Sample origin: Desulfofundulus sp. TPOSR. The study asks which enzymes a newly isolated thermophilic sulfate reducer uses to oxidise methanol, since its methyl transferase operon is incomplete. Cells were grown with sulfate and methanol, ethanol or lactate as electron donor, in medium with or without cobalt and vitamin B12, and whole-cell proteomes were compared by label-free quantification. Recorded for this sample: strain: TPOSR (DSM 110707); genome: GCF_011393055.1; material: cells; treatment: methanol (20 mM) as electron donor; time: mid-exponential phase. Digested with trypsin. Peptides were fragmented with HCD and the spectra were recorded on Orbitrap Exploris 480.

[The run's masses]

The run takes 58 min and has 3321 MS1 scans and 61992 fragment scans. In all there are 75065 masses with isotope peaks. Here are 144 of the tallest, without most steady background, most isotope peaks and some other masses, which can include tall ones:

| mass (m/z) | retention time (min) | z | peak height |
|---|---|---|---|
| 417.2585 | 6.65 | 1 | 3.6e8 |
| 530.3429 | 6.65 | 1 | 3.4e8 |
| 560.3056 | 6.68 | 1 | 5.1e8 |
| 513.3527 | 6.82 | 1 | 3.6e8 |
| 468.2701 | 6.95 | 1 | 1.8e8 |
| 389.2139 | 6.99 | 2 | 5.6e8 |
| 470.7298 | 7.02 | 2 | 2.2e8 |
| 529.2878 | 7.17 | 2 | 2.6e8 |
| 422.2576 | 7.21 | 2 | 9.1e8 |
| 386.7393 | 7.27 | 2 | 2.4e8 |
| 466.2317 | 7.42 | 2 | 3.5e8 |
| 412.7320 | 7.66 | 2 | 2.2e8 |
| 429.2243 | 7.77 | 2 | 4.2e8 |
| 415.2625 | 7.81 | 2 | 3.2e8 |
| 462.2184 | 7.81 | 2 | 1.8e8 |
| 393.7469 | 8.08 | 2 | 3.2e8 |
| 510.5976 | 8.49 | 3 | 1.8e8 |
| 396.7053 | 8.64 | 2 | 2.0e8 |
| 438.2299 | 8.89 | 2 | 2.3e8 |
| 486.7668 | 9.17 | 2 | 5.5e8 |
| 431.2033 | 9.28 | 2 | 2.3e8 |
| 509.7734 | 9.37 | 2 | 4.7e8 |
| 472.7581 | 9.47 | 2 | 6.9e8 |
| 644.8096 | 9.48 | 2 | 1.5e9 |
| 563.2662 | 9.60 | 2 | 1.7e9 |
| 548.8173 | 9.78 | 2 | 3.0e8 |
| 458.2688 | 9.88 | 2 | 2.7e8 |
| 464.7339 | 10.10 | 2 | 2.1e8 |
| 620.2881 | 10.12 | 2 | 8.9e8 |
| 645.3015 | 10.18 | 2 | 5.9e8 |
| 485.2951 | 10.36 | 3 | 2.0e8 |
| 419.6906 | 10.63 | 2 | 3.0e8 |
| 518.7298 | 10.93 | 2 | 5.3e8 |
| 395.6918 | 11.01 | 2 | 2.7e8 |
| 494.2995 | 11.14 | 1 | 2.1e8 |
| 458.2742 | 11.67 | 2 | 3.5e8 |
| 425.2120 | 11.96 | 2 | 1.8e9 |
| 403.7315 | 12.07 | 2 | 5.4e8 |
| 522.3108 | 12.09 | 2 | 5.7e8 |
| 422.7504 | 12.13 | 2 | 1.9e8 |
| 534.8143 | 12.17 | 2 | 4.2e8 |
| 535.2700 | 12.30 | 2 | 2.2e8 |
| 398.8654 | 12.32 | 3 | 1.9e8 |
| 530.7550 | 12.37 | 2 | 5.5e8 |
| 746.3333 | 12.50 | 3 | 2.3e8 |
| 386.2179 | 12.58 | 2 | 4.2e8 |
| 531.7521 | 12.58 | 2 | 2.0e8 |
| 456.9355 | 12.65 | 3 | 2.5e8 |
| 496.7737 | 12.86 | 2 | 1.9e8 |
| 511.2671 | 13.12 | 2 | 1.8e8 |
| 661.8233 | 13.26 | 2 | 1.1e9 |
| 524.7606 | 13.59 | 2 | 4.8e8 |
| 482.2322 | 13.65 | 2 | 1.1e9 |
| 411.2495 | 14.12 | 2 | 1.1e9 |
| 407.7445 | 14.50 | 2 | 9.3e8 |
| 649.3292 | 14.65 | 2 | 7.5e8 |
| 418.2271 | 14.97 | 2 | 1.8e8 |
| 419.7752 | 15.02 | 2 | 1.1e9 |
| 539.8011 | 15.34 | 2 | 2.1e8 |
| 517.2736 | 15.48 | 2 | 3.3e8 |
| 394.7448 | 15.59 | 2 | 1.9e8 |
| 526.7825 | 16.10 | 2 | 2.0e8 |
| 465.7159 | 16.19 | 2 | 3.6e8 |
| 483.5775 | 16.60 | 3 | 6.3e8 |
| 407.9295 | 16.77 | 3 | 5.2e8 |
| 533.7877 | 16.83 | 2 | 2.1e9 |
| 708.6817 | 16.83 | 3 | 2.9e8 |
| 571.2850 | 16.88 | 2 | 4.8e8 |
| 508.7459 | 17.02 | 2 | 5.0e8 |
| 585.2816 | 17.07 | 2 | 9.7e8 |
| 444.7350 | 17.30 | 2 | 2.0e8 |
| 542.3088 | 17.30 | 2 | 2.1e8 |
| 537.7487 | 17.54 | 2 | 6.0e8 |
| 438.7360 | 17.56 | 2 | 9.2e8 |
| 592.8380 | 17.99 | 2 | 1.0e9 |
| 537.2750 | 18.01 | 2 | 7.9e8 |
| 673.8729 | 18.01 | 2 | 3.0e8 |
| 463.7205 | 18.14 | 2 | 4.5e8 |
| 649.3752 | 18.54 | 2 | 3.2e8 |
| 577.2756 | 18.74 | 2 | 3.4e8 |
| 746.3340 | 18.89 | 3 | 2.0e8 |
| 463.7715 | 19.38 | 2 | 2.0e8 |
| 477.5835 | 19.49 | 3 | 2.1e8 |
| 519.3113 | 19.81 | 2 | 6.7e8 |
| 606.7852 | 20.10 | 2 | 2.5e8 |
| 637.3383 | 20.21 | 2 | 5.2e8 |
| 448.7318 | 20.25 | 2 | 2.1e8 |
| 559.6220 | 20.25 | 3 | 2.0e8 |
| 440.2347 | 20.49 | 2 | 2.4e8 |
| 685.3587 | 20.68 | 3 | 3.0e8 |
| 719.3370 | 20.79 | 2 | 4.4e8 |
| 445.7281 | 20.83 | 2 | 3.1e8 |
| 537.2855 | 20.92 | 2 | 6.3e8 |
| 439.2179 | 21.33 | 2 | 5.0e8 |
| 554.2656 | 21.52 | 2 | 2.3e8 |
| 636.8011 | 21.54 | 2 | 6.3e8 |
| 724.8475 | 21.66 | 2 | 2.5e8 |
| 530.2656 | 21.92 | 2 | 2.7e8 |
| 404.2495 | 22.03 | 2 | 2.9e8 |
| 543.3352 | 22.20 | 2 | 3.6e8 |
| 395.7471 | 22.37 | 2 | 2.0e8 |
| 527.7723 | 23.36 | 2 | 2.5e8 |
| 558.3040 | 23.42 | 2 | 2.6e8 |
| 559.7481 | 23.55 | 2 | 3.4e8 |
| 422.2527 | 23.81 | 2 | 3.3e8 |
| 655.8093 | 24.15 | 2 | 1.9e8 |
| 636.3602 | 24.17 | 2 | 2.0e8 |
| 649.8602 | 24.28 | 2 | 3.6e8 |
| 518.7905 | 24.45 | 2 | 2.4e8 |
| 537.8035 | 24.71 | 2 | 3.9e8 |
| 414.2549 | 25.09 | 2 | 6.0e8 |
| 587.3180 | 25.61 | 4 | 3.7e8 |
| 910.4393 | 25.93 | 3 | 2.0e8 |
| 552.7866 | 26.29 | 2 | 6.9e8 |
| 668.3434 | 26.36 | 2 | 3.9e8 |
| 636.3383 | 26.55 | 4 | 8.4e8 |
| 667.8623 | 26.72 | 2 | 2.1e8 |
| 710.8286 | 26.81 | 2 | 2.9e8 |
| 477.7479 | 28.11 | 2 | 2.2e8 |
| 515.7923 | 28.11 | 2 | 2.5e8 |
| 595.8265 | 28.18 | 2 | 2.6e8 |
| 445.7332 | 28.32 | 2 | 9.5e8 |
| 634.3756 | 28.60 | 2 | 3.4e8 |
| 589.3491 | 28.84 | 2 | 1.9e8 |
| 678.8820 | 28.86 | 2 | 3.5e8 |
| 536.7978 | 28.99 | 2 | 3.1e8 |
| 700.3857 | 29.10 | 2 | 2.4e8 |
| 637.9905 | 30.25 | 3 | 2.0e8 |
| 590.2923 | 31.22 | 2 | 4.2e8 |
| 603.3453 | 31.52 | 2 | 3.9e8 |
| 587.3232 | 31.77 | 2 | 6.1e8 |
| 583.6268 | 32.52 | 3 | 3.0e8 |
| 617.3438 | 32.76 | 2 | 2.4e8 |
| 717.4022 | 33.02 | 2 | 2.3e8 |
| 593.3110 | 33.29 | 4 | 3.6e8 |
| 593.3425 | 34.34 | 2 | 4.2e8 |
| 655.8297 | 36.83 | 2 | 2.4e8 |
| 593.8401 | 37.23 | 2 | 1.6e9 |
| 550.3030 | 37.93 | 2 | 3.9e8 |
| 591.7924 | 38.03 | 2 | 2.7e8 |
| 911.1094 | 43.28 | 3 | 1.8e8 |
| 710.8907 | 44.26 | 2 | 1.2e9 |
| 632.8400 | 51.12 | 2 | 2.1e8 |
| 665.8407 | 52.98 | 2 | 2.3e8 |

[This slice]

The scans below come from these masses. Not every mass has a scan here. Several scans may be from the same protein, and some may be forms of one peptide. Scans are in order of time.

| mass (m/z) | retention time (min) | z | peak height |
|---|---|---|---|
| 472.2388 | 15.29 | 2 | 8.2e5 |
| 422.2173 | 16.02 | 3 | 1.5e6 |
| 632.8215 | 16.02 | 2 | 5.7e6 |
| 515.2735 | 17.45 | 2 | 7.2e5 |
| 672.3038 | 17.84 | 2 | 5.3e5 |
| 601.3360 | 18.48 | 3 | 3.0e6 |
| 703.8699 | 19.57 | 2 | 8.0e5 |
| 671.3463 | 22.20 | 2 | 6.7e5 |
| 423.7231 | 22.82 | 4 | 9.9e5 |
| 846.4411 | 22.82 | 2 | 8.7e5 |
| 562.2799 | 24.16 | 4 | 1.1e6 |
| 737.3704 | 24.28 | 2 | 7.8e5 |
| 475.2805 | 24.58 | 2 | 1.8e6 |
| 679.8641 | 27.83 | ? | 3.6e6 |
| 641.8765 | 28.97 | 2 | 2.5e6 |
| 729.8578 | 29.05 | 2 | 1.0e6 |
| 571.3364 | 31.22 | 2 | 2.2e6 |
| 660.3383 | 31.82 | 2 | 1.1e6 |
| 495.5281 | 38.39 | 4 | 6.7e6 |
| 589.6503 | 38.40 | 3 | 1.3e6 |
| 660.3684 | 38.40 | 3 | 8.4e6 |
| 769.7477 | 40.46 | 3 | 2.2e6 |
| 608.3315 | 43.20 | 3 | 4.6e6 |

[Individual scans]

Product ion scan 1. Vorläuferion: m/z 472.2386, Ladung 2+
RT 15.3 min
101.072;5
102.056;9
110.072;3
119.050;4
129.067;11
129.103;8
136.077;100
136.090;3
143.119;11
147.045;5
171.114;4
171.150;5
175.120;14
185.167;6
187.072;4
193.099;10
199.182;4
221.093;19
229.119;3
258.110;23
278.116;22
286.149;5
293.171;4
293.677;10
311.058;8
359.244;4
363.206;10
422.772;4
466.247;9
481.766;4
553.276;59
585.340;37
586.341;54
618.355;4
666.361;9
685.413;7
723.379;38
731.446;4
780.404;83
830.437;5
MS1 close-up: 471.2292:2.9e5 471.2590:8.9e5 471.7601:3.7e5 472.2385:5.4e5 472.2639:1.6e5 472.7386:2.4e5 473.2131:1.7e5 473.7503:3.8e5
Match: YGGISYQR
Chance of being right: 0.99
Alternative assignments: none
Assignments:
101.072;5 [immonium Q]
102.056;9 [unassigned]
110.072;3 [unassigned]
119.050;4 [unassigned]
129.067;11 [unassigned]
129.103;8 [unassigned]
136.077;100 [immonium Y]
136.090;3 [unassigned]
143.119;11 [int. GI-CO]
147.045;5 [unassigned]
171.114;4 [int. GI]
171.150;5 [unassigned]
175.120;14 [y1]
185.167;6 [unassigned]
187.072;4 [unassigned]
193.099;10 [a2]
199.182;4 [unassigned]
221.093;19 [b2]
229.119;3 [unassigned]
258.110;23 [unassigned]
278.116;22 [b3]
286.149;5 [y2-NH3]
293.171;4 [unassigned]
293.677;10 [unassigned]
311.058;8 [unassigned]
359.244;4 [unassigned]
363.206;10 [unassigned]
422.772;4 [unassigned]
466.247;9 [y3]
481.766;4 [unassigned]
553.276;59 [y4]
585.340;37 [unassigned]
586.341;54 [unassigned]
618.355;4 [unassigned]
666.361;9 [y5]
685.413;7 [unassigned]
723.379;38 [y6]
731.446;4 [unassigned]
780.404;83 [y7]
830.437;5 [unassigned]

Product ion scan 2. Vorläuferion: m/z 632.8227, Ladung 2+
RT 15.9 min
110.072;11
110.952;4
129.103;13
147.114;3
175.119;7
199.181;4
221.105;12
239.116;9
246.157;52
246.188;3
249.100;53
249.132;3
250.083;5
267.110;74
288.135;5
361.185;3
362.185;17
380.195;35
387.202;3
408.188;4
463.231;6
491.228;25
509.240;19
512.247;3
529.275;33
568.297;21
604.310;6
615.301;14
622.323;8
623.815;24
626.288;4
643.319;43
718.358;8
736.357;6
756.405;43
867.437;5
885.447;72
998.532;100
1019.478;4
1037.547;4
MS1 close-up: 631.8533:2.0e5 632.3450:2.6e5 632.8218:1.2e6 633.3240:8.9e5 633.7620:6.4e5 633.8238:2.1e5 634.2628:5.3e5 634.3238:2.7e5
Match: EHLEINPADAR
Chance of being right: 0.99
Alternative assignments: none
Assignments:
110.072;11 [immonium H]
110.952;4 [unassigned]
129.103;13 [unassigned]
147.114;3 [unassigned]
175.119;7 [y1]
199.181;4 [unassigned]
221.105;12 [unassigned]
239.116;9 [a2]
246.157;52 [y2]
246.188;3 [unassigned]
249.100;53 [b2-H2O]
249.132;3 [unassigned]
250.083;5 [unassigned]
267.110;74 [b2]
288.135;5 [unassigned]
361.185;3 [y3]
362.185;17 [b3-H2O]
380.195;35 [b3]
387.202;3 [unassigned]
408.188;4 [unassigned]
463.231;6 [unassigned]
491.228;25 [b4-H2O]
509.240;19 [b4]
512.247;3 [y5-NH3]
529.275;33 [y5]
568.297;21 [y10++]
604.310;6 [b5-H2O]
615.301;14 [unassigned]
622.323;8 [b5]
623.815;24 [parent-H2O++]
626.288;4 [y6-NH3]
643.319;43 [y6]
718.358;8 [b6-H2O]
736.357;6 [unassigned]
756.405;43 [y7]
867.437;5 [y8-H2O]
885.447;72 [y8]
998.532;100 [y9]
1019.478;4 [b9]
1037.547;4 [unassigned]

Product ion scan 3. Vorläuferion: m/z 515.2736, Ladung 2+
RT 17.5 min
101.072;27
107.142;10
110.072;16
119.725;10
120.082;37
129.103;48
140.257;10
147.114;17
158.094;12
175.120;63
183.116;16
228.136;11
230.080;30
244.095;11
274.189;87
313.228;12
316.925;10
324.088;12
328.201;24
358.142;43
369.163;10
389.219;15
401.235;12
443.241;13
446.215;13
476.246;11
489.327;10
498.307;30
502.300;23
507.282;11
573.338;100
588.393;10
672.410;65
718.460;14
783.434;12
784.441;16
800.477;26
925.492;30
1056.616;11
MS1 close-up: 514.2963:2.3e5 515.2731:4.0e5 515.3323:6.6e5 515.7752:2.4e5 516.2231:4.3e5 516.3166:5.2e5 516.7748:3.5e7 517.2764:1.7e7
Match: NDQVALDVR
Chance of being right: 0.99
Alternative assignments: none
Assignments:
101.072;27 [immonium Q]
107.142;10 [unassigned]
110.072;16 [unassigned]
119.725;10 [unassigned]
120.082;37 [unassigned]
129.103;48 [unassigned]
140.257;10 [unassigned]
147.114;17 [unassigned]
158.094;12 [y1-NH3]
175.120;63 [y1]
183.116;16 [unassigned]
228.136;11 [int. QV]
230.080;30 [b2]
244.095;11 [int. DQ]
274.189;87 [y2]
313.228;12 [unassigned]
316.925;10 [unassigned]
324.088;12 [unassigned]
328.201;24 [y6-NH3++]
358.142;43 [b3]
369.163;10 [unassigned]
389.219;15 [y3]
401.235;12 [unassigned]
443.241;13 [unassigned]
446.215;13 [unassigned]
476.246;11 [unassigned]
489.327;10 [unassigned]
498.307;30 [unassigned]
502.300;23 [y4]
507.282;11 [unassigned]
573.338;100 [y5]
588.393;10 [unassigned]
672.410;65 [y6]
718.460;14 [unassigned]
783.434;12 [y7-NH3]
784.441;16 [unassigned]
800.477;26 [y7]
925.492;30 [unassigned]
1056.616;11 [unassigned]

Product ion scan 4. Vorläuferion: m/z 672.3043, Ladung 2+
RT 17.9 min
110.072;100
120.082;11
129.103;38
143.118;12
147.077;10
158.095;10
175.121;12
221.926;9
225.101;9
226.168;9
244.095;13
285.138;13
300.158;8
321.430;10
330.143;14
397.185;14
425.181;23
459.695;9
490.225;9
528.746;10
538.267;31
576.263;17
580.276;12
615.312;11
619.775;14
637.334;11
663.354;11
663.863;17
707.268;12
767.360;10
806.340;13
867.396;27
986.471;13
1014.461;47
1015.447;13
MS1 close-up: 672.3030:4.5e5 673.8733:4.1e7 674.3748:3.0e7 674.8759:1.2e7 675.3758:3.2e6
Match: ATDHLVDDFHSS
Chance of being right: 0.99
Alternative assignments: none
Assignments:
110.072;100 [immonium H]
120.082;11 [immonium F]
129.103;38 [unassigned]
143.118;12 [unassigned]
147.077;10 [unassigned]
158.095;10 [unassigned]
175.121;12 [unassigned]
221.926;9 [unassigned]
225.101;9 [int. HS]
226.168;9 [unassigned]
244.095;13 [unassigned]
285.138;13 [int. FH]
300.158;8 [unassigned]
321.430;10 [unassigned]
330.143;14 [y3]
397.185;14 [a4]
425.181;23 [b4]
459.695;9 [unassigned]
490.225;9 [unassigned]
528.746;10 [y9++]
538.267;31 [b5]
576.263;17 [b10++]
580.276;12 [unassigned]
615.312;11 [unassigned]
619.775;14 [b11++]
637.334;11 [b6]
663.354;11 [unassigned]
663.863;17 [unassigned]
707.268;12 [y6]
767.360;10 [unassigned]
806.340;13 [y7]
867.396;27 [b8]
986.471;13 [a9]
1014.461;47 [b9]
1015.447;13 [unassigned]

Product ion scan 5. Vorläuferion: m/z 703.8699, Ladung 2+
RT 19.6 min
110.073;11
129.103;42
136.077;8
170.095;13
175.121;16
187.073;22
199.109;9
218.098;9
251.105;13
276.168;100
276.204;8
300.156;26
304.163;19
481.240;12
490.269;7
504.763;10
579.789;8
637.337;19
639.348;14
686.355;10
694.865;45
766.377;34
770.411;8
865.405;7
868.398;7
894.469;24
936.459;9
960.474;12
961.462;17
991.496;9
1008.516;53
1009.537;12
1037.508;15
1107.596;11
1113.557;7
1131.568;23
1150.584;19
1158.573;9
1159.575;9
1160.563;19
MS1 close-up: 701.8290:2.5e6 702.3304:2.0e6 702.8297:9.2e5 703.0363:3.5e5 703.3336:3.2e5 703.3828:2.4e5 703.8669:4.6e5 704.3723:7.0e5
Match: EGLVNKEFVDTR
Chance of being right: 0.99
Alternative assignments: none
Assignments:
110.073;11 [unassigned]
129.103;42 [unassigned]
136.077;8 [unassigned]
170.095;13 [unassigned]
175.121;16 [y1]
187.073;22 [b2]
199.109;9 [unassigned]
218.098;9 [unassigned]
251.105;13 [unassigned]
276.168;100 [y2]
276.204;8 [unassigned]
300.156;26 [b3]
304.163;19 [unassigned]
481.240;12 [unassigned]
490.269;7 [y4]
504.763;10 [y8++]
579.789;8 [unassigned]
637.337;19 [y5]
639.348;14 [y11++]
686.355;10 [unassigned]
694.865;45 [parent-H2O++]
766.377;34 [y6]
770.411;8 [b7]
865.405;7 [unassigned]
868.398;7 [unassigned]
894.469;24 [y7]
936.459;9 [unassigned]
960.474;12 [unassigned]
961.462;17 [unassigned]
991.496;9 [y8-NH3]
1008.516;53 [y8]
1009.537;12 [unassigned]
1037.508;15 [unassigned]
1107.596;11 [y9]
1113.557;7 [b10-H2O]
1131.568;23 [b10]
1150.584;19 [unassigned]
1158.573;9 [unassigned]
1159.575;9 [unassigned]
1160.563;19 [unassigned]

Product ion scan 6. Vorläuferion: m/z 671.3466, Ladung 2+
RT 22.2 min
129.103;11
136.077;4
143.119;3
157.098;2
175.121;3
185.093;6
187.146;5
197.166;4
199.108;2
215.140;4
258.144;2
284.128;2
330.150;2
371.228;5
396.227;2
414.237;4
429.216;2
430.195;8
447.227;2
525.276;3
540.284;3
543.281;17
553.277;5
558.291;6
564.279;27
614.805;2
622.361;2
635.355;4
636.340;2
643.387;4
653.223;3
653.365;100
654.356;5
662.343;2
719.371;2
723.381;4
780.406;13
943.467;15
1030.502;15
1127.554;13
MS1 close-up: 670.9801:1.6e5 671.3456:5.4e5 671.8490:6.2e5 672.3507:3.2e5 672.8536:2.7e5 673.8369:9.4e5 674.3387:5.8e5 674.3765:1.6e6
Against scan 1, the neutral mass is about 398.22 Da heavier. The peaks in common include that scan's y1, y4, y6 and y7.
Match: LTPSYGGISYQR
Chance of being right: 0.99
Alternative assignments: none
Assignments:
129.103;11 [unassigned]
136.077;4 [immonium Y]
143.119;3 [unassigned]
157.098;2 [unassigned]
175.121;3 [y1]
185.093;6 [unassigned]
187.146;5 [a2]
197.166;4 [unassigned]
199.108;2 [unassigned]
215.140;4 [b2]
258.144;2 [int. GIS]
284.128;2 [unassigned]
330.150;2 [unassigned]
371.228;5 [unassigned]
396.227;2 [unassigned]
414.237;4 [unassigned]
429.216;2 [unassigned]
430.195;8 [unassigned]
447.227;2 [unassigned]
525.276;3 [unassigned]
540.284;3 [unassigned]
543.281;17 [unassigned]
553.277;5 [y4]
558.291;6 [unassigned]
564.279;27 [y10++]
614.805;2 [y11++]
622.361;2 [unassigned]
635.355;4 [unassigned]
636.340;2 [unassigned]
643.387;4 [unassigned]
653.223;3 [unassigned]
653.365;100 [unassigned]
654.356;5 [unassigned]
662.343;2 [parent-H2O++]
719.371;2 [unassigned]
723.381;4 [y6]
780.406;13 [y7]
943.467;15 [y8]
1030.502;15 [y9]
1127.554;13 [y10]

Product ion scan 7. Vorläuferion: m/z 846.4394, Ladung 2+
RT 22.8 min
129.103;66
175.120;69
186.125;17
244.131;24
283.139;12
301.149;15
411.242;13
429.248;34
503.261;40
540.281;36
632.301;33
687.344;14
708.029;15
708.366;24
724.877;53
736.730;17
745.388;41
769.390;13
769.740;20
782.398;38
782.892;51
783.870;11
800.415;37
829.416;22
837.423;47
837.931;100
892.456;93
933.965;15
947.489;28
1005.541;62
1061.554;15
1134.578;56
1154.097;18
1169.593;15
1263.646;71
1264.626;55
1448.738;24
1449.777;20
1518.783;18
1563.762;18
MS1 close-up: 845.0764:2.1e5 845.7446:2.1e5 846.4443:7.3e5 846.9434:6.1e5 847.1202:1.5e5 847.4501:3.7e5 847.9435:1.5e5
Match: KDGKEELFLENVDR
Chance of being right: 0.99
Alternative assignments: none
Assignments:
129.103;66 [unassigned]
175.120;69 [y1]
186.125;17 [int. GK]
244.131;24 [b2]
283.139;12 [b3-H2O]
301.149;15 [b3]
411.242;13 [b4-H2O]
429.248;34 [b4]
503.261;40 [y4]
540.281;36 [b5-H2O]
632.301;33 [y5]
687.344;14 [b6]
708.029;15 [unassigned]
708.366;24 [unassigned]
724.877;53 [y12++]
736.730;17 [unassigned]
745.388;41 [y6]
769.390;13 [unassigned]
769.740;20 [unassigned]
782.398;38 [y13++]
782.892;51 [y13++ isotope]
783.870;11 [unassigned]
800.415;37 [b7]
829.416;22 [unassigned]
837.423;47 [parent-H2O++]
837.931;100 [parent-NH3++]
892.456;93 [y7]
933.965;15 [unassigned]
947.489;28 [b8]
1005.541;62 [y8]
1061.554;15 [unassigned]
1134.578;56 [y9]
1154.097;18 [unassigned]
1169.593;15 [unassigned]
1263.646;71 [y10]
1264.626;55 [unassigned]
1448.738;24 [y12]
1449.777;20 [unassigned]
1518.783;18 [unassigned]
1563.762;18 [y13]

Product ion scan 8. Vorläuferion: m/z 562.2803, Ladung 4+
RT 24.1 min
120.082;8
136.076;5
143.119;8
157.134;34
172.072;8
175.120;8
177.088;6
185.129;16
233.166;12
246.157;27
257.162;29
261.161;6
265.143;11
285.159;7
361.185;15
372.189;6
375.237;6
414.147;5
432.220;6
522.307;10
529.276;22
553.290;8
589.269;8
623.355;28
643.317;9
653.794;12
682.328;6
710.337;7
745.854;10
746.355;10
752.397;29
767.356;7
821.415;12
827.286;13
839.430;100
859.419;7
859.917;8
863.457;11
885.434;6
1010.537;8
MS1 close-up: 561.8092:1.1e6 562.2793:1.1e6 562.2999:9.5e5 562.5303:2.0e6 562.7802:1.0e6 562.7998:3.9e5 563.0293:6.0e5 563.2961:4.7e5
Against scan 2, this peptide measures about 981.46 Da heavier. The peaks in common include scan 2's y1, y2, y3, y5 and y6.
Match: ALEEYYGREHLEINPADAR
Chance of being right: 0.99
Alternative assignments: none
Assignments:
120.082;8 [unassigned]
136.076;5 [immonium Y]
143.119;8 [unassigned]
157.134;34 [a2]
172.072;8 [unassigned]
175.120;8 [y1]
177.088;6 [unassigned]
185.129;16 [b2]
233.166;12 [unassigned]
246.157;27 [y2]
257.162;29 [unassigned]
261.161;6 [unassigned]
265.143;11 [y5++]
285.159;7 [unassigned]
361.185;15 [y3]
372.189;6 [unassigned]
375.237;6 [unassigned]
414.147;5 [unassigned]
432.220;6 [y4]
522.307;10 [unassigned]
529.276;22 [y5]
553.290;8 [unassigned]
589.269;8 [unassigned]
623.355;28 [unassigned]
643.317;9 [y6]
653.794;12 [unassigned]
682.328;6 [unassigned]
710.337;7 [unassigned]
745.854;10 [b12++]
746.355;10 [b12++ isotope]
752.397;29 [unassigned]
767.356;7 [unassigned]
821.415;12 [unassigned]
827.286;13 [unassigned]
839.430;100 [unassigned]
859.419;7 [b14++]
859.917;8 [b14++ isotope]
863.457;11 [unassigned]
885.434;6 [unassigned]
1010.537;8 [unassigned]

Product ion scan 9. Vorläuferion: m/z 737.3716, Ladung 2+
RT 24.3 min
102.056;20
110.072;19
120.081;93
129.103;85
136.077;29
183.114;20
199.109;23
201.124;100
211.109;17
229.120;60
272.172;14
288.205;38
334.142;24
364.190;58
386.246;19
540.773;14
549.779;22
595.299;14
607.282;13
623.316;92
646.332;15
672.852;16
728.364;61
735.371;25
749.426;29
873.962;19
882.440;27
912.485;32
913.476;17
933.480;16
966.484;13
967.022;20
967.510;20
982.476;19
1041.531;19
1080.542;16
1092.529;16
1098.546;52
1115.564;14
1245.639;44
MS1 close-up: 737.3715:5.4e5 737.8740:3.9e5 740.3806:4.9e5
Match: EVFGEYKEKPTF
Chance of being right: 0.98
Alternative assignments: none
Assignments:
102.056;20 [a1]
110.072;19 [unassigned]
120.081;93 [immonium F]
129.103;85 [unassigned]
136.077;29 [immonium Y]
183.114;20 [unassigned]
199.109;23 [int. PT]
201.124;100 [a2]
211.109;17 [b2-H2O]
229.120;60 [b2]
272.172;14 [unassigned]
288.205;38 [unassigned]
334.142;24 [int. FGE]
364.190;58 [y3]
386.246;19 [int. KEK]
540.773;14 [y9-H2O++]
549.779;22 [y9++]
595.299;14 [b10-H2O++]
607.282;13 [unassigned]
623.316;92 [y10++]
646.332;15 [unassigned]
672.852;16 [y11++]
728.364;61 [parent-H2O++]
735.371;25 [unassigned]
749.426;29 [y6]
873.962;19 [unassigned]
882.440;27 [unassigned]
912.485;32 [y7]
913.476;17 [unassigned]
933.480;16 [unassigned]
966.484;13 [unassigned]
967.022;20 [unassigned]
967.510;20 [unassigned]
982.476;19 [b8]
1041.531;19 [y8]
1080.542;16 [y9-H2O]
1092.529;16 [b9-H2O]
1098.546;52 [y9]
1115.564;14 [unassigned]
1245.639;44 [y10]

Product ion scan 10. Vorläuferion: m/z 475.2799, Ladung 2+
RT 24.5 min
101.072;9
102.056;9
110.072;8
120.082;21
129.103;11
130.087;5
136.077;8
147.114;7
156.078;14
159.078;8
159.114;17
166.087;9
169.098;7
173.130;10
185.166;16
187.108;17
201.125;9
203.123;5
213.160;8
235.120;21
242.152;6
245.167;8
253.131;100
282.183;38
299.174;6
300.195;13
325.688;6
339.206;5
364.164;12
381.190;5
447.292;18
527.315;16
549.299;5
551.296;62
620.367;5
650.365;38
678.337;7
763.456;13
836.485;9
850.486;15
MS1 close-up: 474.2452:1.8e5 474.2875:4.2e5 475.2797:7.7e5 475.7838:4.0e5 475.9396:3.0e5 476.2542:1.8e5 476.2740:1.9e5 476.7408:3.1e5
Match: VSLVGLQPH
Chance of being right: 0.99
Alternative assignments: none
Assignments:
101.072;9 [immonium Q]
102.056;9 [unassigned]
110.072;8 [immonium H]
120.082;21 [unassigned]
129.103;11 [unassigned]
130.087;5 [unassigned]
136.077;8 [unassigned]
147.114;7 [unassigned]
156.078;14 [y1]
159.078;8 [unassigned]
159.114;17 [a2]
166.087;9 [unassigned]
169.098;7 [b2-H2O]
173.130;10 [int. SL-CO]
185.166;16 [int. LV-CO]
187.108;17 [b2]
201.125;9 [int. SL]
203.123;5 [unassigned]
213.160;8 [int. LV]
235.120;21 [y2-H2O]
242.152;6 [int. LQ]
245.167;8 [unassigned]
253.131;100 [y2]
282.183;38 [b3-H2O]
299.174;6 [int. GLQ]
300.195;13 [b3]
325.688;6 [y6++]
339.206;5 [int. LQP]
364.164;12 [y3-NH3]
381.190;5 [y3]
447.292;18 [unassigned]
527.315;16 [unassigned]
549.299;5 [unassigned]
551.296;62 [y5]
620.367;5 [unassigned]
650.365;38 [y6]
678.337;7 [unassigned]
763.456;13 [y7]
836.485;9 [unassigned]
850.486;15 [y8]

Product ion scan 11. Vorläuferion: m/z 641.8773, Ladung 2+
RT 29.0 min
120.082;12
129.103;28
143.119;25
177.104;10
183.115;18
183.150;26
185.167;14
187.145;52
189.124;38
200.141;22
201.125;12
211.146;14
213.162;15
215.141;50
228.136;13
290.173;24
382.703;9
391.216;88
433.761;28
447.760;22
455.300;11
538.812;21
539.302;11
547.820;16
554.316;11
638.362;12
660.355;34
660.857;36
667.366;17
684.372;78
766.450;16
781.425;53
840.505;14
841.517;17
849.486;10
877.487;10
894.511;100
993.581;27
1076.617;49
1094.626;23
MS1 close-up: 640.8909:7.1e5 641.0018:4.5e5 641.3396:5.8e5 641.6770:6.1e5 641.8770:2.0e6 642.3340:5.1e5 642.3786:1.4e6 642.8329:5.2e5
Match: NLKVNDPIVTIG
Chance of being right: 0.99
Alternative assignments: none
Assignments:
120.082;12 [unassigned]
129.103;28 [unassigned]
143.119;25 [unassigned]
177.104;10 [unassigned]
183.115;18 [int. VT-H2O]
183.150;26 [int. PI-CO]
185.167;14 [int. IV-CO]
187.145;52 [int. TI-CO]
189.124;38 [y2]
200.141;22 [a2]
201.125;12 [int. VT]
211.146;14 [int. PI]
213.162;15 [int. IV]
215.141;50 [int. TI]
228.136;13 [b2]
290.173;24 [y3]
382.703;9 [b7-NH3++]
391.216;88 [b7++]
433.761;28 [unassigned]
447.760;22 [b8++]
455.300;11 [b4]
538.812;21 [b10-H2O++]
539.302;11 [b10-NH3++]
547.820;16 [b10++]
554.316;11 [unassigned]
638.362;12 [unassigned]
660.355;34 [unassigned]
660.857;36 [unassigned]
667.366;17 [unassigned]
684.372;78 [b6]
766.450;16 [unassigned]
781.425;53 [b7]
840.505;14 [unassigned]
841.517;17 [unassigned]
849.486;10 [unassigned]
877.487;10 [b8-NH3]
894.511;100 [b8]
993.581;27 [b9]
1076.617;49 [b10-H2O]
1094.626;23 [b10]

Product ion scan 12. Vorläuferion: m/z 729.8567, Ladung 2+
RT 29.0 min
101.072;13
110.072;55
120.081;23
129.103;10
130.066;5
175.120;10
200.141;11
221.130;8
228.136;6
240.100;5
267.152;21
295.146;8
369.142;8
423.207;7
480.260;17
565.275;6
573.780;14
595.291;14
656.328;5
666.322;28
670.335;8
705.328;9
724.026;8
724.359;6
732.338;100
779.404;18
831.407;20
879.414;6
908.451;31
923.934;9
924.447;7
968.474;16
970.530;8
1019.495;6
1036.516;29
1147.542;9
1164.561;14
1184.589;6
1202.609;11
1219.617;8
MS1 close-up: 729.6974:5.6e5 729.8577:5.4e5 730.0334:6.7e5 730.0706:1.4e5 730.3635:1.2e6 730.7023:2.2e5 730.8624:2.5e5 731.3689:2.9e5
Match: FFQQEIADAAYR
Chance of being right: 0.99
Alternative assignments: none
Assignments:
101.072;13 [immonium Q]
110.072;55 [unassigned]
120.081;23 [immonium F]
129.103;10 [unassigned]
130.066;5 [unassigned]
175.120;10 [y1]
200.141;11 [unassigned]
221.130;8 [unassigned]
228.136;6 [unassigned]
240.100;5 [unassigned]
267.152;21 [a2]
295.146;8 [b2]
369.142;8 [unassigned]
423.207;7 [b3]
480.260;17 [y4]
565.275;6 [unassigned]
573.780;14 [y10-H2O++]
595.291;14 [y5]
656.328;5 [y11++]
666.322;28 [y6]
670.335;8 [unassigned]
705.328;9 [unassigned]
724.026;8 [unassigned]
724.359;6 [unassigned]
732.338;100 [unassigned]
779.404;18 [y7]
831.407;20 [unassigned]
879.414;6 [unassigned]
908.451;31 [y8]
923.934;9 [unassigned]
924.447;7 [unassigned]
968.474;16 [unassigned]
970.530;8 [unassigned]
1019.495;6 [y9-NH3]
1036.516;29 [y9]
1147.542;9 [y10-NH3]
1164.561;14 [y10]
1184.589;6 [unassigned]
1202.609;11 [unassigned]
1219.617;8 [unassigned]

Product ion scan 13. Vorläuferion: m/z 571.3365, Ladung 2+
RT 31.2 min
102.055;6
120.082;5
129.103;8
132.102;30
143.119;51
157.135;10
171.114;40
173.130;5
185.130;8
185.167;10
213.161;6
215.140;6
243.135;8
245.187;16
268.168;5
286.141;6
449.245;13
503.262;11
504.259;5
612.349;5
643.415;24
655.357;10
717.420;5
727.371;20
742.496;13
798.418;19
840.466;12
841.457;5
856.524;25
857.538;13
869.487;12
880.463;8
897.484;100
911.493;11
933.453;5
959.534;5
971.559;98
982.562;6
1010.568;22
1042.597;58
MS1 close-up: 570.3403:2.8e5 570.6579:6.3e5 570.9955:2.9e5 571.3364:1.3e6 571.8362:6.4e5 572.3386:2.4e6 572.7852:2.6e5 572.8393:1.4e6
Match: VADNVRIEIL
Chance of being right: 0.99
Alternative assignments: none
Assignments:
102.055;6 [immonium E]
120.082;5 [unassigned]
129.103;8 [unassigned]
132.102;30 [y1]
143.119;51 [a2]
157.135;10 [unassigned]
171.114;40 [b2]
173.130;5 [unassigned]
185.130;8 [unassigned]
185.167;10 [unassigned]
213.161;6 [unassigned]
215.140;6 [int. IE-CO]
243.135;8 [int. IE]
245.187;16 [y2]
268.168;5 [unassigned]
286.141;6 [b3]
449.245;13 [b8++]
503.262;11 [unassigned]
504.259;5 [unassigned]
612.349;5 [unassigned]
643.415;24 [y5]
655.357;10 [b6]
717.420;5 [unassigned]
727.371;20 [unassigned]
742.496;13 [y6]
798.418;19 [unassigned]
840.466;12 [unassigned]
841.457;5 [unassigned]
856.524;25 [y7]
857.538;13 [unassigned]
869.487;12 [a8]
880.463;8 [b8-NH3]
897.484;100 [b8]
911.493;11 [unassigned]
933.453;5 [unassigned]
959.534;5 [unassigned]
971.559;98 [y8]
982.562;6 [unassigned]
1010.568;22 [b9]
1042.597;58 [y9]

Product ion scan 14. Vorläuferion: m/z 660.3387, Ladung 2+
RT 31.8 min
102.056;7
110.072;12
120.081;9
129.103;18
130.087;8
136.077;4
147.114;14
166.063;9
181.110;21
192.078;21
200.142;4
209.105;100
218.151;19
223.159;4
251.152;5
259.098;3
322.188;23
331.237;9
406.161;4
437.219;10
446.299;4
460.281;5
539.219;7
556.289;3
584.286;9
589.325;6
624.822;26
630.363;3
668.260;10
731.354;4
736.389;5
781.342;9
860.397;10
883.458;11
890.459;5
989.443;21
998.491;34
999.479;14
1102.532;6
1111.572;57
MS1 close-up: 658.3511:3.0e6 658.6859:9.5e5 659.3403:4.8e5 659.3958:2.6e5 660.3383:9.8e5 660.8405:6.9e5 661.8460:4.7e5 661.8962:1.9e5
Match: AHIDFFEEIAK
Chance of being right: 0.99
Alternative assignments: none
Assignments:
102.056;7 [immonium E]
110.072;12 [immonium H]
120.081;9 [immonium F]
129.103;18 [y1-H2O]
130.087;8 [y1-NH3]
136.077;4 [unassigned]
147.114;14 [y1]
166.063;9 [unassigned]
181.110;21 [a2]
192.078;21 [unassigned]
200.142;4 [y2-H2O]
209.105;100 [b2]
218.151;19 [y2]
223.159;4 [int. HI-CO]
251.152;5 [int. HI]
259.098;3 [unassigned]
322.188;23 [b3]
331.237;9 [y3]
406.161;4 [int. FEE]
437.219;10 [b4]
446.299;4 [unassigned]
460.281;5 [y4]
539.219;7 [int. DFFE]
556.289;3 [y9++]
584.286;9 [b5]
589.325;6 [y5]
624.822;26 [y10++]
630.363;3 [unassigned]
668.260;10 [unassigned]
731.354;4 [b6]
736.389;5 [y6]
781.342;9 [unassigned]
860.397;10 [b7]
883.458;11 [y7]
890.459;5 [unassigned]
989.443;21 [b8]
998.491;34 [y8]
999.479;14 [unassigned]
1102.532;6 [b9]
1111.572;57 [y9]

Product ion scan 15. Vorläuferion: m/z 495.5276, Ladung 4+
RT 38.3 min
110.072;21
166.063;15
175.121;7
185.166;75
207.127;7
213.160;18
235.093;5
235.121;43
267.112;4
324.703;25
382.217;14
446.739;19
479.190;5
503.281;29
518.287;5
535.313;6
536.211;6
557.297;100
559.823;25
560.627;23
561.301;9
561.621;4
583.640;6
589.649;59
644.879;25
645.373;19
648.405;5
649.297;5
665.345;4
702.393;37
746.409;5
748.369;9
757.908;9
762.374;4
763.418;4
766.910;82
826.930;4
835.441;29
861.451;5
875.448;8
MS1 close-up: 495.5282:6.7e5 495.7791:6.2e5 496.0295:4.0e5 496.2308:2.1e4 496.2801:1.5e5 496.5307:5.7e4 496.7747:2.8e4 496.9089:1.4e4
Match: VIPHEDGILLEDIFGRR
Chance of being right: 0.99
Alternative assignments: none
Assignments:
110.072;21 [immonium H]
166.063;15 [unassigned]
175.121;7 [y1]
185.166;75 [a2]
207.127;7 [int. PH-CO]
213.160;18 [b2]
235.093;5 [unassigned]
235.121;43 [int. PH]
267.112;4 [int. HE]
324.703;25 [y5++]
382.217;14 [y6++]
446.739;19 [y7++]
479.190;5 [int. PHED]
503.281;29 [y8++]
518.287;5 [y4-NH3]
535.313;6 [y4]
536.211;6 [int. PHEDG]
557.297;100 [y14+++]
559.823;25 [y9++]
560.627;23 [unassigned]
561.301;9 [unassigned]
561.621;4 [unassigned]
583.640;6 [unassigned]
589.649;59 [y15+++]
644.879;25 [y11++]
645.373;19 [unassigned]
648.405;5 [y5]
649.297;5 [int. PHEDGI]
665.345;4 [unassigned]
702.393;37 [y12++]
746.409;5 [unassigned]
748.369;9 [b7]
757.908;9 [y13-H2O++]
762.374;4 [unassigned]
763.418;4 [y6]
766.910;82 [y13++]
826.930;4 [y14-NH3++]
835.441;29 [y14++]
861.451;5 [b8]
875.448;8 [y7-NH3]

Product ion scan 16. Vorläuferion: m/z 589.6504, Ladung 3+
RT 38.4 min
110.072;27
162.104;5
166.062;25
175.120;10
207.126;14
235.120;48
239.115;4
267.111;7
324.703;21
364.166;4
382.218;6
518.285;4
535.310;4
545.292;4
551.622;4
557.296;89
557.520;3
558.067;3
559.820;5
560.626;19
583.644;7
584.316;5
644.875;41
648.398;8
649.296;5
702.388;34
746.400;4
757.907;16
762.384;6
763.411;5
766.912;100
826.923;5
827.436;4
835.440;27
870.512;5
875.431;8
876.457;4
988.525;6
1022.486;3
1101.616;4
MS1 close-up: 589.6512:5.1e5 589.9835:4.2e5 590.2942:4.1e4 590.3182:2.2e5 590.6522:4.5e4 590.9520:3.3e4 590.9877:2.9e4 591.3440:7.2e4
Compared with scan 15, the neutral mass is about 212.15 Da lighter. The two peak together, so the shorter may have broken off the longer in the ion source. Shared peaks include that scan's y5++, y6++, y9++, y11++, y12++, y13++, y14++ and y14+++. Moved by the same mass: scan 15's b8 to 649.296 (b6 here).
Match: PHEDGILLEDIFGRR
Chance of being right: 0.99
Alternative assignments: none
Assignments:
110.072;27 [immonium H]
162.104;5 [unassigned]
166.062;25 [unassigned]
175.120;10 [y1]
207.126;14 [a2]
235.120;48 [b2]
239.115;4 [int. HE-CO]
267.111;7 [int. HE]
324.703;21 [y5++]
364.166;4 [b3]
382.218;6 [y6++]
518.285;4 [y4-NH3]
535.310;4 [y4]
545.292;4 [unassigned]
551.622;4 [unassigned]
557.296;89 [y14+++]
557.520;3 [unassigned]
558.067;3 [unassigned]
559.820;5 [y9++]
560.626;19 [unassigned]
583.644;7 [parent-H2O+++]
584.316;5 [unassigned]
644.875;41 [y11++]
648.398;8 [y5]
649.296;5 [b6]
702.388;34 [y12++]
746.400;4 [y6-NH3]
757.907;16 [y13-H2O++]
762.384;6 [b7]
763.411;5 [unassigned]
766.912;100 [y13++]
826.923;5 [y14-NH3++]
827.436;4 [unassigned]
835.440;27 [y14++]
870.512;5 [unassigned]
875.431;8 [unassigned]
876.457;4 [unassigned]
988.525;6 [y8-NH3]
1022.486;3 [unassigned]
1101.616;4 [y9-NH3]

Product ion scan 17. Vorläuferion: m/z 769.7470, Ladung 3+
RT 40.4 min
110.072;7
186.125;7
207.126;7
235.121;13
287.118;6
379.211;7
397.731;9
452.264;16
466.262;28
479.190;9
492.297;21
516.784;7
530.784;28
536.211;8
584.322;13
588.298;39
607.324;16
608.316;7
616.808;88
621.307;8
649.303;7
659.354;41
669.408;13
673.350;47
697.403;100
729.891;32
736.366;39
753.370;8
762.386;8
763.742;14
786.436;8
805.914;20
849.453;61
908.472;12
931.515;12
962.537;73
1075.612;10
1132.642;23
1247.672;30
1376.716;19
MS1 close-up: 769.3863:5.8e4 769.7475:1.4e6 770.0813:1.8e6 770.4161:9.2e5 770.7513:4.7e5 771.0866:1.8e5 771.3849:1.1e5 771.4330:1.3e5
Match: NVDRVIPHEDGILLEDIFGR
Chance of being right: 0.99
Alternative assignments: none
Assignments:
110.072;7 [immonium H]
186.125;7 [a2]
207.126;7 [int. PH-CO]
235.121;13 [int. PH]
287.118;6 [unassigned]
379.211;7 [y3]
397.731;9 [b7++]
452.264;16 [unassigned]
466.262;28 [b8++]
479.190;9 [int. PHED]
492.297;21 [y4]
516.784;7 [unassigned]
530.784;28 [b9++]
536.211;8 [int. PHEDG]
584.322;13 [b5]
588.298;39 [b10++]
607.324;16 [y5]
608.316;7 [unassigned]
616.808;88 [b11++]
621.307;8 [unassigned]
649.303;7 [int. PHEDGI]
659.354;41 [unassigned]
669.408;13 [a6]
673.350;47 [b12++]
697.403;100 [b6]
729.891;32 [b13++]
736.366;39 [y6]
753.370;8 [unassigned]
762.386;8 [unassigned]
763.742;14 [parent-H2O+++]
786.436;8 [b14++]
805.914;20 [y14++]
849.453;61 [y7]
908.472;12 [b16++]
931.515;12 [b8]
962.537;73 [y8]
1075.612;10 [y9]
1132.642;23 [y10]
1247.672;30 [y11]
1376.716;19 [y12]

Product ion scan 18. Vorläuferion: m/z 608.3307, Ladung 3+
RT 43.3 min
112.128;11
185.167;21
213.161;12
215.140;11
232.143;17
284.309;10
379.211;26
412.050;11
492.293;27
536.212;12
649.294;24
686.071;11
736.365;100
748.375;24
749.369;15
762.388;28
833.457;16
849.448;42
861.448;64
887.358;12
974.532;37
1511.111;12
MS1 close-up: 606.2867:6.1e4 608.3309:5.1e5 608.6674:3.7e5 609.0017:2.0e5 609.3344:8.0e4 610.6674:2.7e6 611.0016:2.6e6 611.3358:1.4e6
Against scan 15, the neutral mass is about 156.11 Da lighter. Shared peaks include that scan's b2, b7 and b8. Shifted by that mass: scan 15's y4 to 379.211 (y3 here), y5 to 492.293 (y4 here).
Match: VIPHEDGILLEDIFGR
Chance of being right: 0.99
Alternative assignments: none
Assignments:
112.128;11 [unassigned]
185.167;21 [a2]
213.161;12 [b2]
215.140;11 [unassigned]
232.143;17 [y2]
284.309;10 [unassigned]
379.211;26 [y3]
412.050;11 [unassigned]
492.293;27 [y4]
536.212;12 [int. PHEDG]
649.294;24 [int. PHEDGI]
686.071;11 [unassigned]
736.365;100 [y6]
748.375;24 [b7]
749.369;15 [unassigned]
762.388;28 [unassigned]
833.457;16 [a8]
849.448;42 [y7]
861.448;64 [b8]
887.358;12 [unassigned]
974.532;37 [b9]
1511.111;12 [unassigned]

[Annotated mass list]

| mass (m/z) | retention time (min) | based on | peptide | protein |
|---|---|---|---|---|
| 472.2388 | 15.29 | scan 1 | YGGISYQR | Formate dehydrogenase (NADP) alpha subunit (A0A1M6LVE9) |
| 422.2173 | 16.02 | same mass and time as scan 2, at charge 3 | EHLEINPADAR | Formate dehydrogenase (NADP) alpha subunit (A0A1M6LVE9) |
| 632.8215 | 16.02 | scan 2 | EHLEINPADAR | Formate dehydrogenase (NADP) alpha subunit (A0A1M6LVE9) |
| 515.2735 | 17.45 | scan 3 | NDQVALDVR | argH |
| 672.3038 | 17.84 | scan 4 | ATDHLVDDFHSS | argH |
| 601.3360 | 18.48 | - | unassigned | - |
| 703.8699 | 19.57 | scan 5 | EGLVNKEFVDTR | Formate dehydrogenase (NADP) alpha subunit (A0A1M6LVE9) |
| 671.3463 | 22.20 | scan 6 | LTPSYGGISYQR | Formate dehydrogenase (NADP) alpha subunit (A0A1M6LVE9) |
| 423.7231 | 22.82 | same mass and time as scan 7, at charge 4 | KDGKEELFLENVDR | Predicted RNA-binding protein (A0A1M6C2Q7) |
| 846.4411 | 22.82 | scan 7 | KDGKEELFLENVDR | Predicted RNA-binding protein (A0A1M6C2Q7) |
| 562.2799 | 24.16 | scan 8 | ALEEYYGREHLEINPADAR | Formate dehydrogenase (NADP) alpha subunit (A0A1M6LVE9) |
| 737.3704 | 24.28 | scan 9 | EVFGEYKEKPTF | Methylmalonyl-CoA mutase, N-terminal domain (A0A1M6CJN3) |
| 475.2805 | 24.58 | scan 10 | VSLVGLQPH | Anti-sigma F factor antagonist (A0A1M6HDD7) |
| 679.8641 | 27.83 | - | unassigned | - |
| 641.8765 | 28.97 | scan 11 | NLKVNDPIVTIG | Preprotein translocase subunit YajC (A0A1M6H7J4) |
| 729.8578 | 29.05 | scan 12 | FFQQEIADAAYR | Methylmalonyl-CoA mutase, N-terminal domain (A0A1M6CJN3) |
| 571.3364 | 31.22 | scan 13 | VADNVRIEIL | Preprotein translocase subunit YajC (A0A1M6H7J4) |
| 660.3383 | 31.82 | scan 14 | AHIDFFEEIAK | Methylmalonyl-CoA mutase, N-terminal domain (A0A1M6CJN3) |
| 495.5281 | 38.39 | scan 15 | VIPHEDGILLEDIFGRR | Predicted RNA-binding protein (A0A1M6C2Q7) |
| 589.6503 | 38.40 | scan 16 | PHEDGILLEDIFGRR | Predicted RNA-binding protein (A0A1M6C2Q7) |
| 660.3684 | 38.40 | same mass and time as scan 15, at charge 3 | VIPHEDGILLEDIFGRR | Predicted RNA-binding protein (A0A1M6C2Q7) |
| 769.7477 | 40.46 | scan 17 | NVDRVIPHEDGILLEDIFGR | Predicted RNA-binding protein (A0A1M6C2Q7) |
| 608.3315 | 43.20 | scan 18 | VIPHEDGILLEDIFGR | Predicted RNA-binding protein (A0A1M6C2Q7) |

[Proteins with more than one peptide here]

- Scans 1, 2, 5, 6 and 8: 5 peptides of Formate dehydrogenase (NADP) alpha subunit (SAMN02745219_03250, A0A1M6LVE9, Desulfofundulus thermosubterraneus). These scans cover residues 81-92, 352-363 and 436-454 of its 527 residues.
- Scans 3 and 4: 2 peptides of Argininosuccinate lyase (argH, A0A1M6E606, Desulfofundulus thermosubterraneus). These scans cover residues 12-23 and 110-118 of its 458 residues.
- Scans 7, 15, 16, 17 and 18: 5 peptides of Predicted RNA-binding protein (SAMN02745219_00572, A0A1M6C2Q7, Desulfofundulus thermosubterraneus). These scans cover residues 10-40 of its 63 residues.
- Scans 9, 12 and 14: 3 peptides of Methylmalonyl-CoA mutase, N-terminal domain (SAMN02745219_00704, A0A1M6CJN3, Desulfofundulus thermosubterraneus). These scans cover residues 283-293, 435-446 and 542-553 of its 553 residues.
- Scans 11 and 13: 2 peptides of Preprotein translocase subunit YajC (SAMN02745219_01929, A0A1M6H7J4, Desulfofundulus thermosubterraneus). These scans cover residues 39-50 and 68-77 of its 95 residues.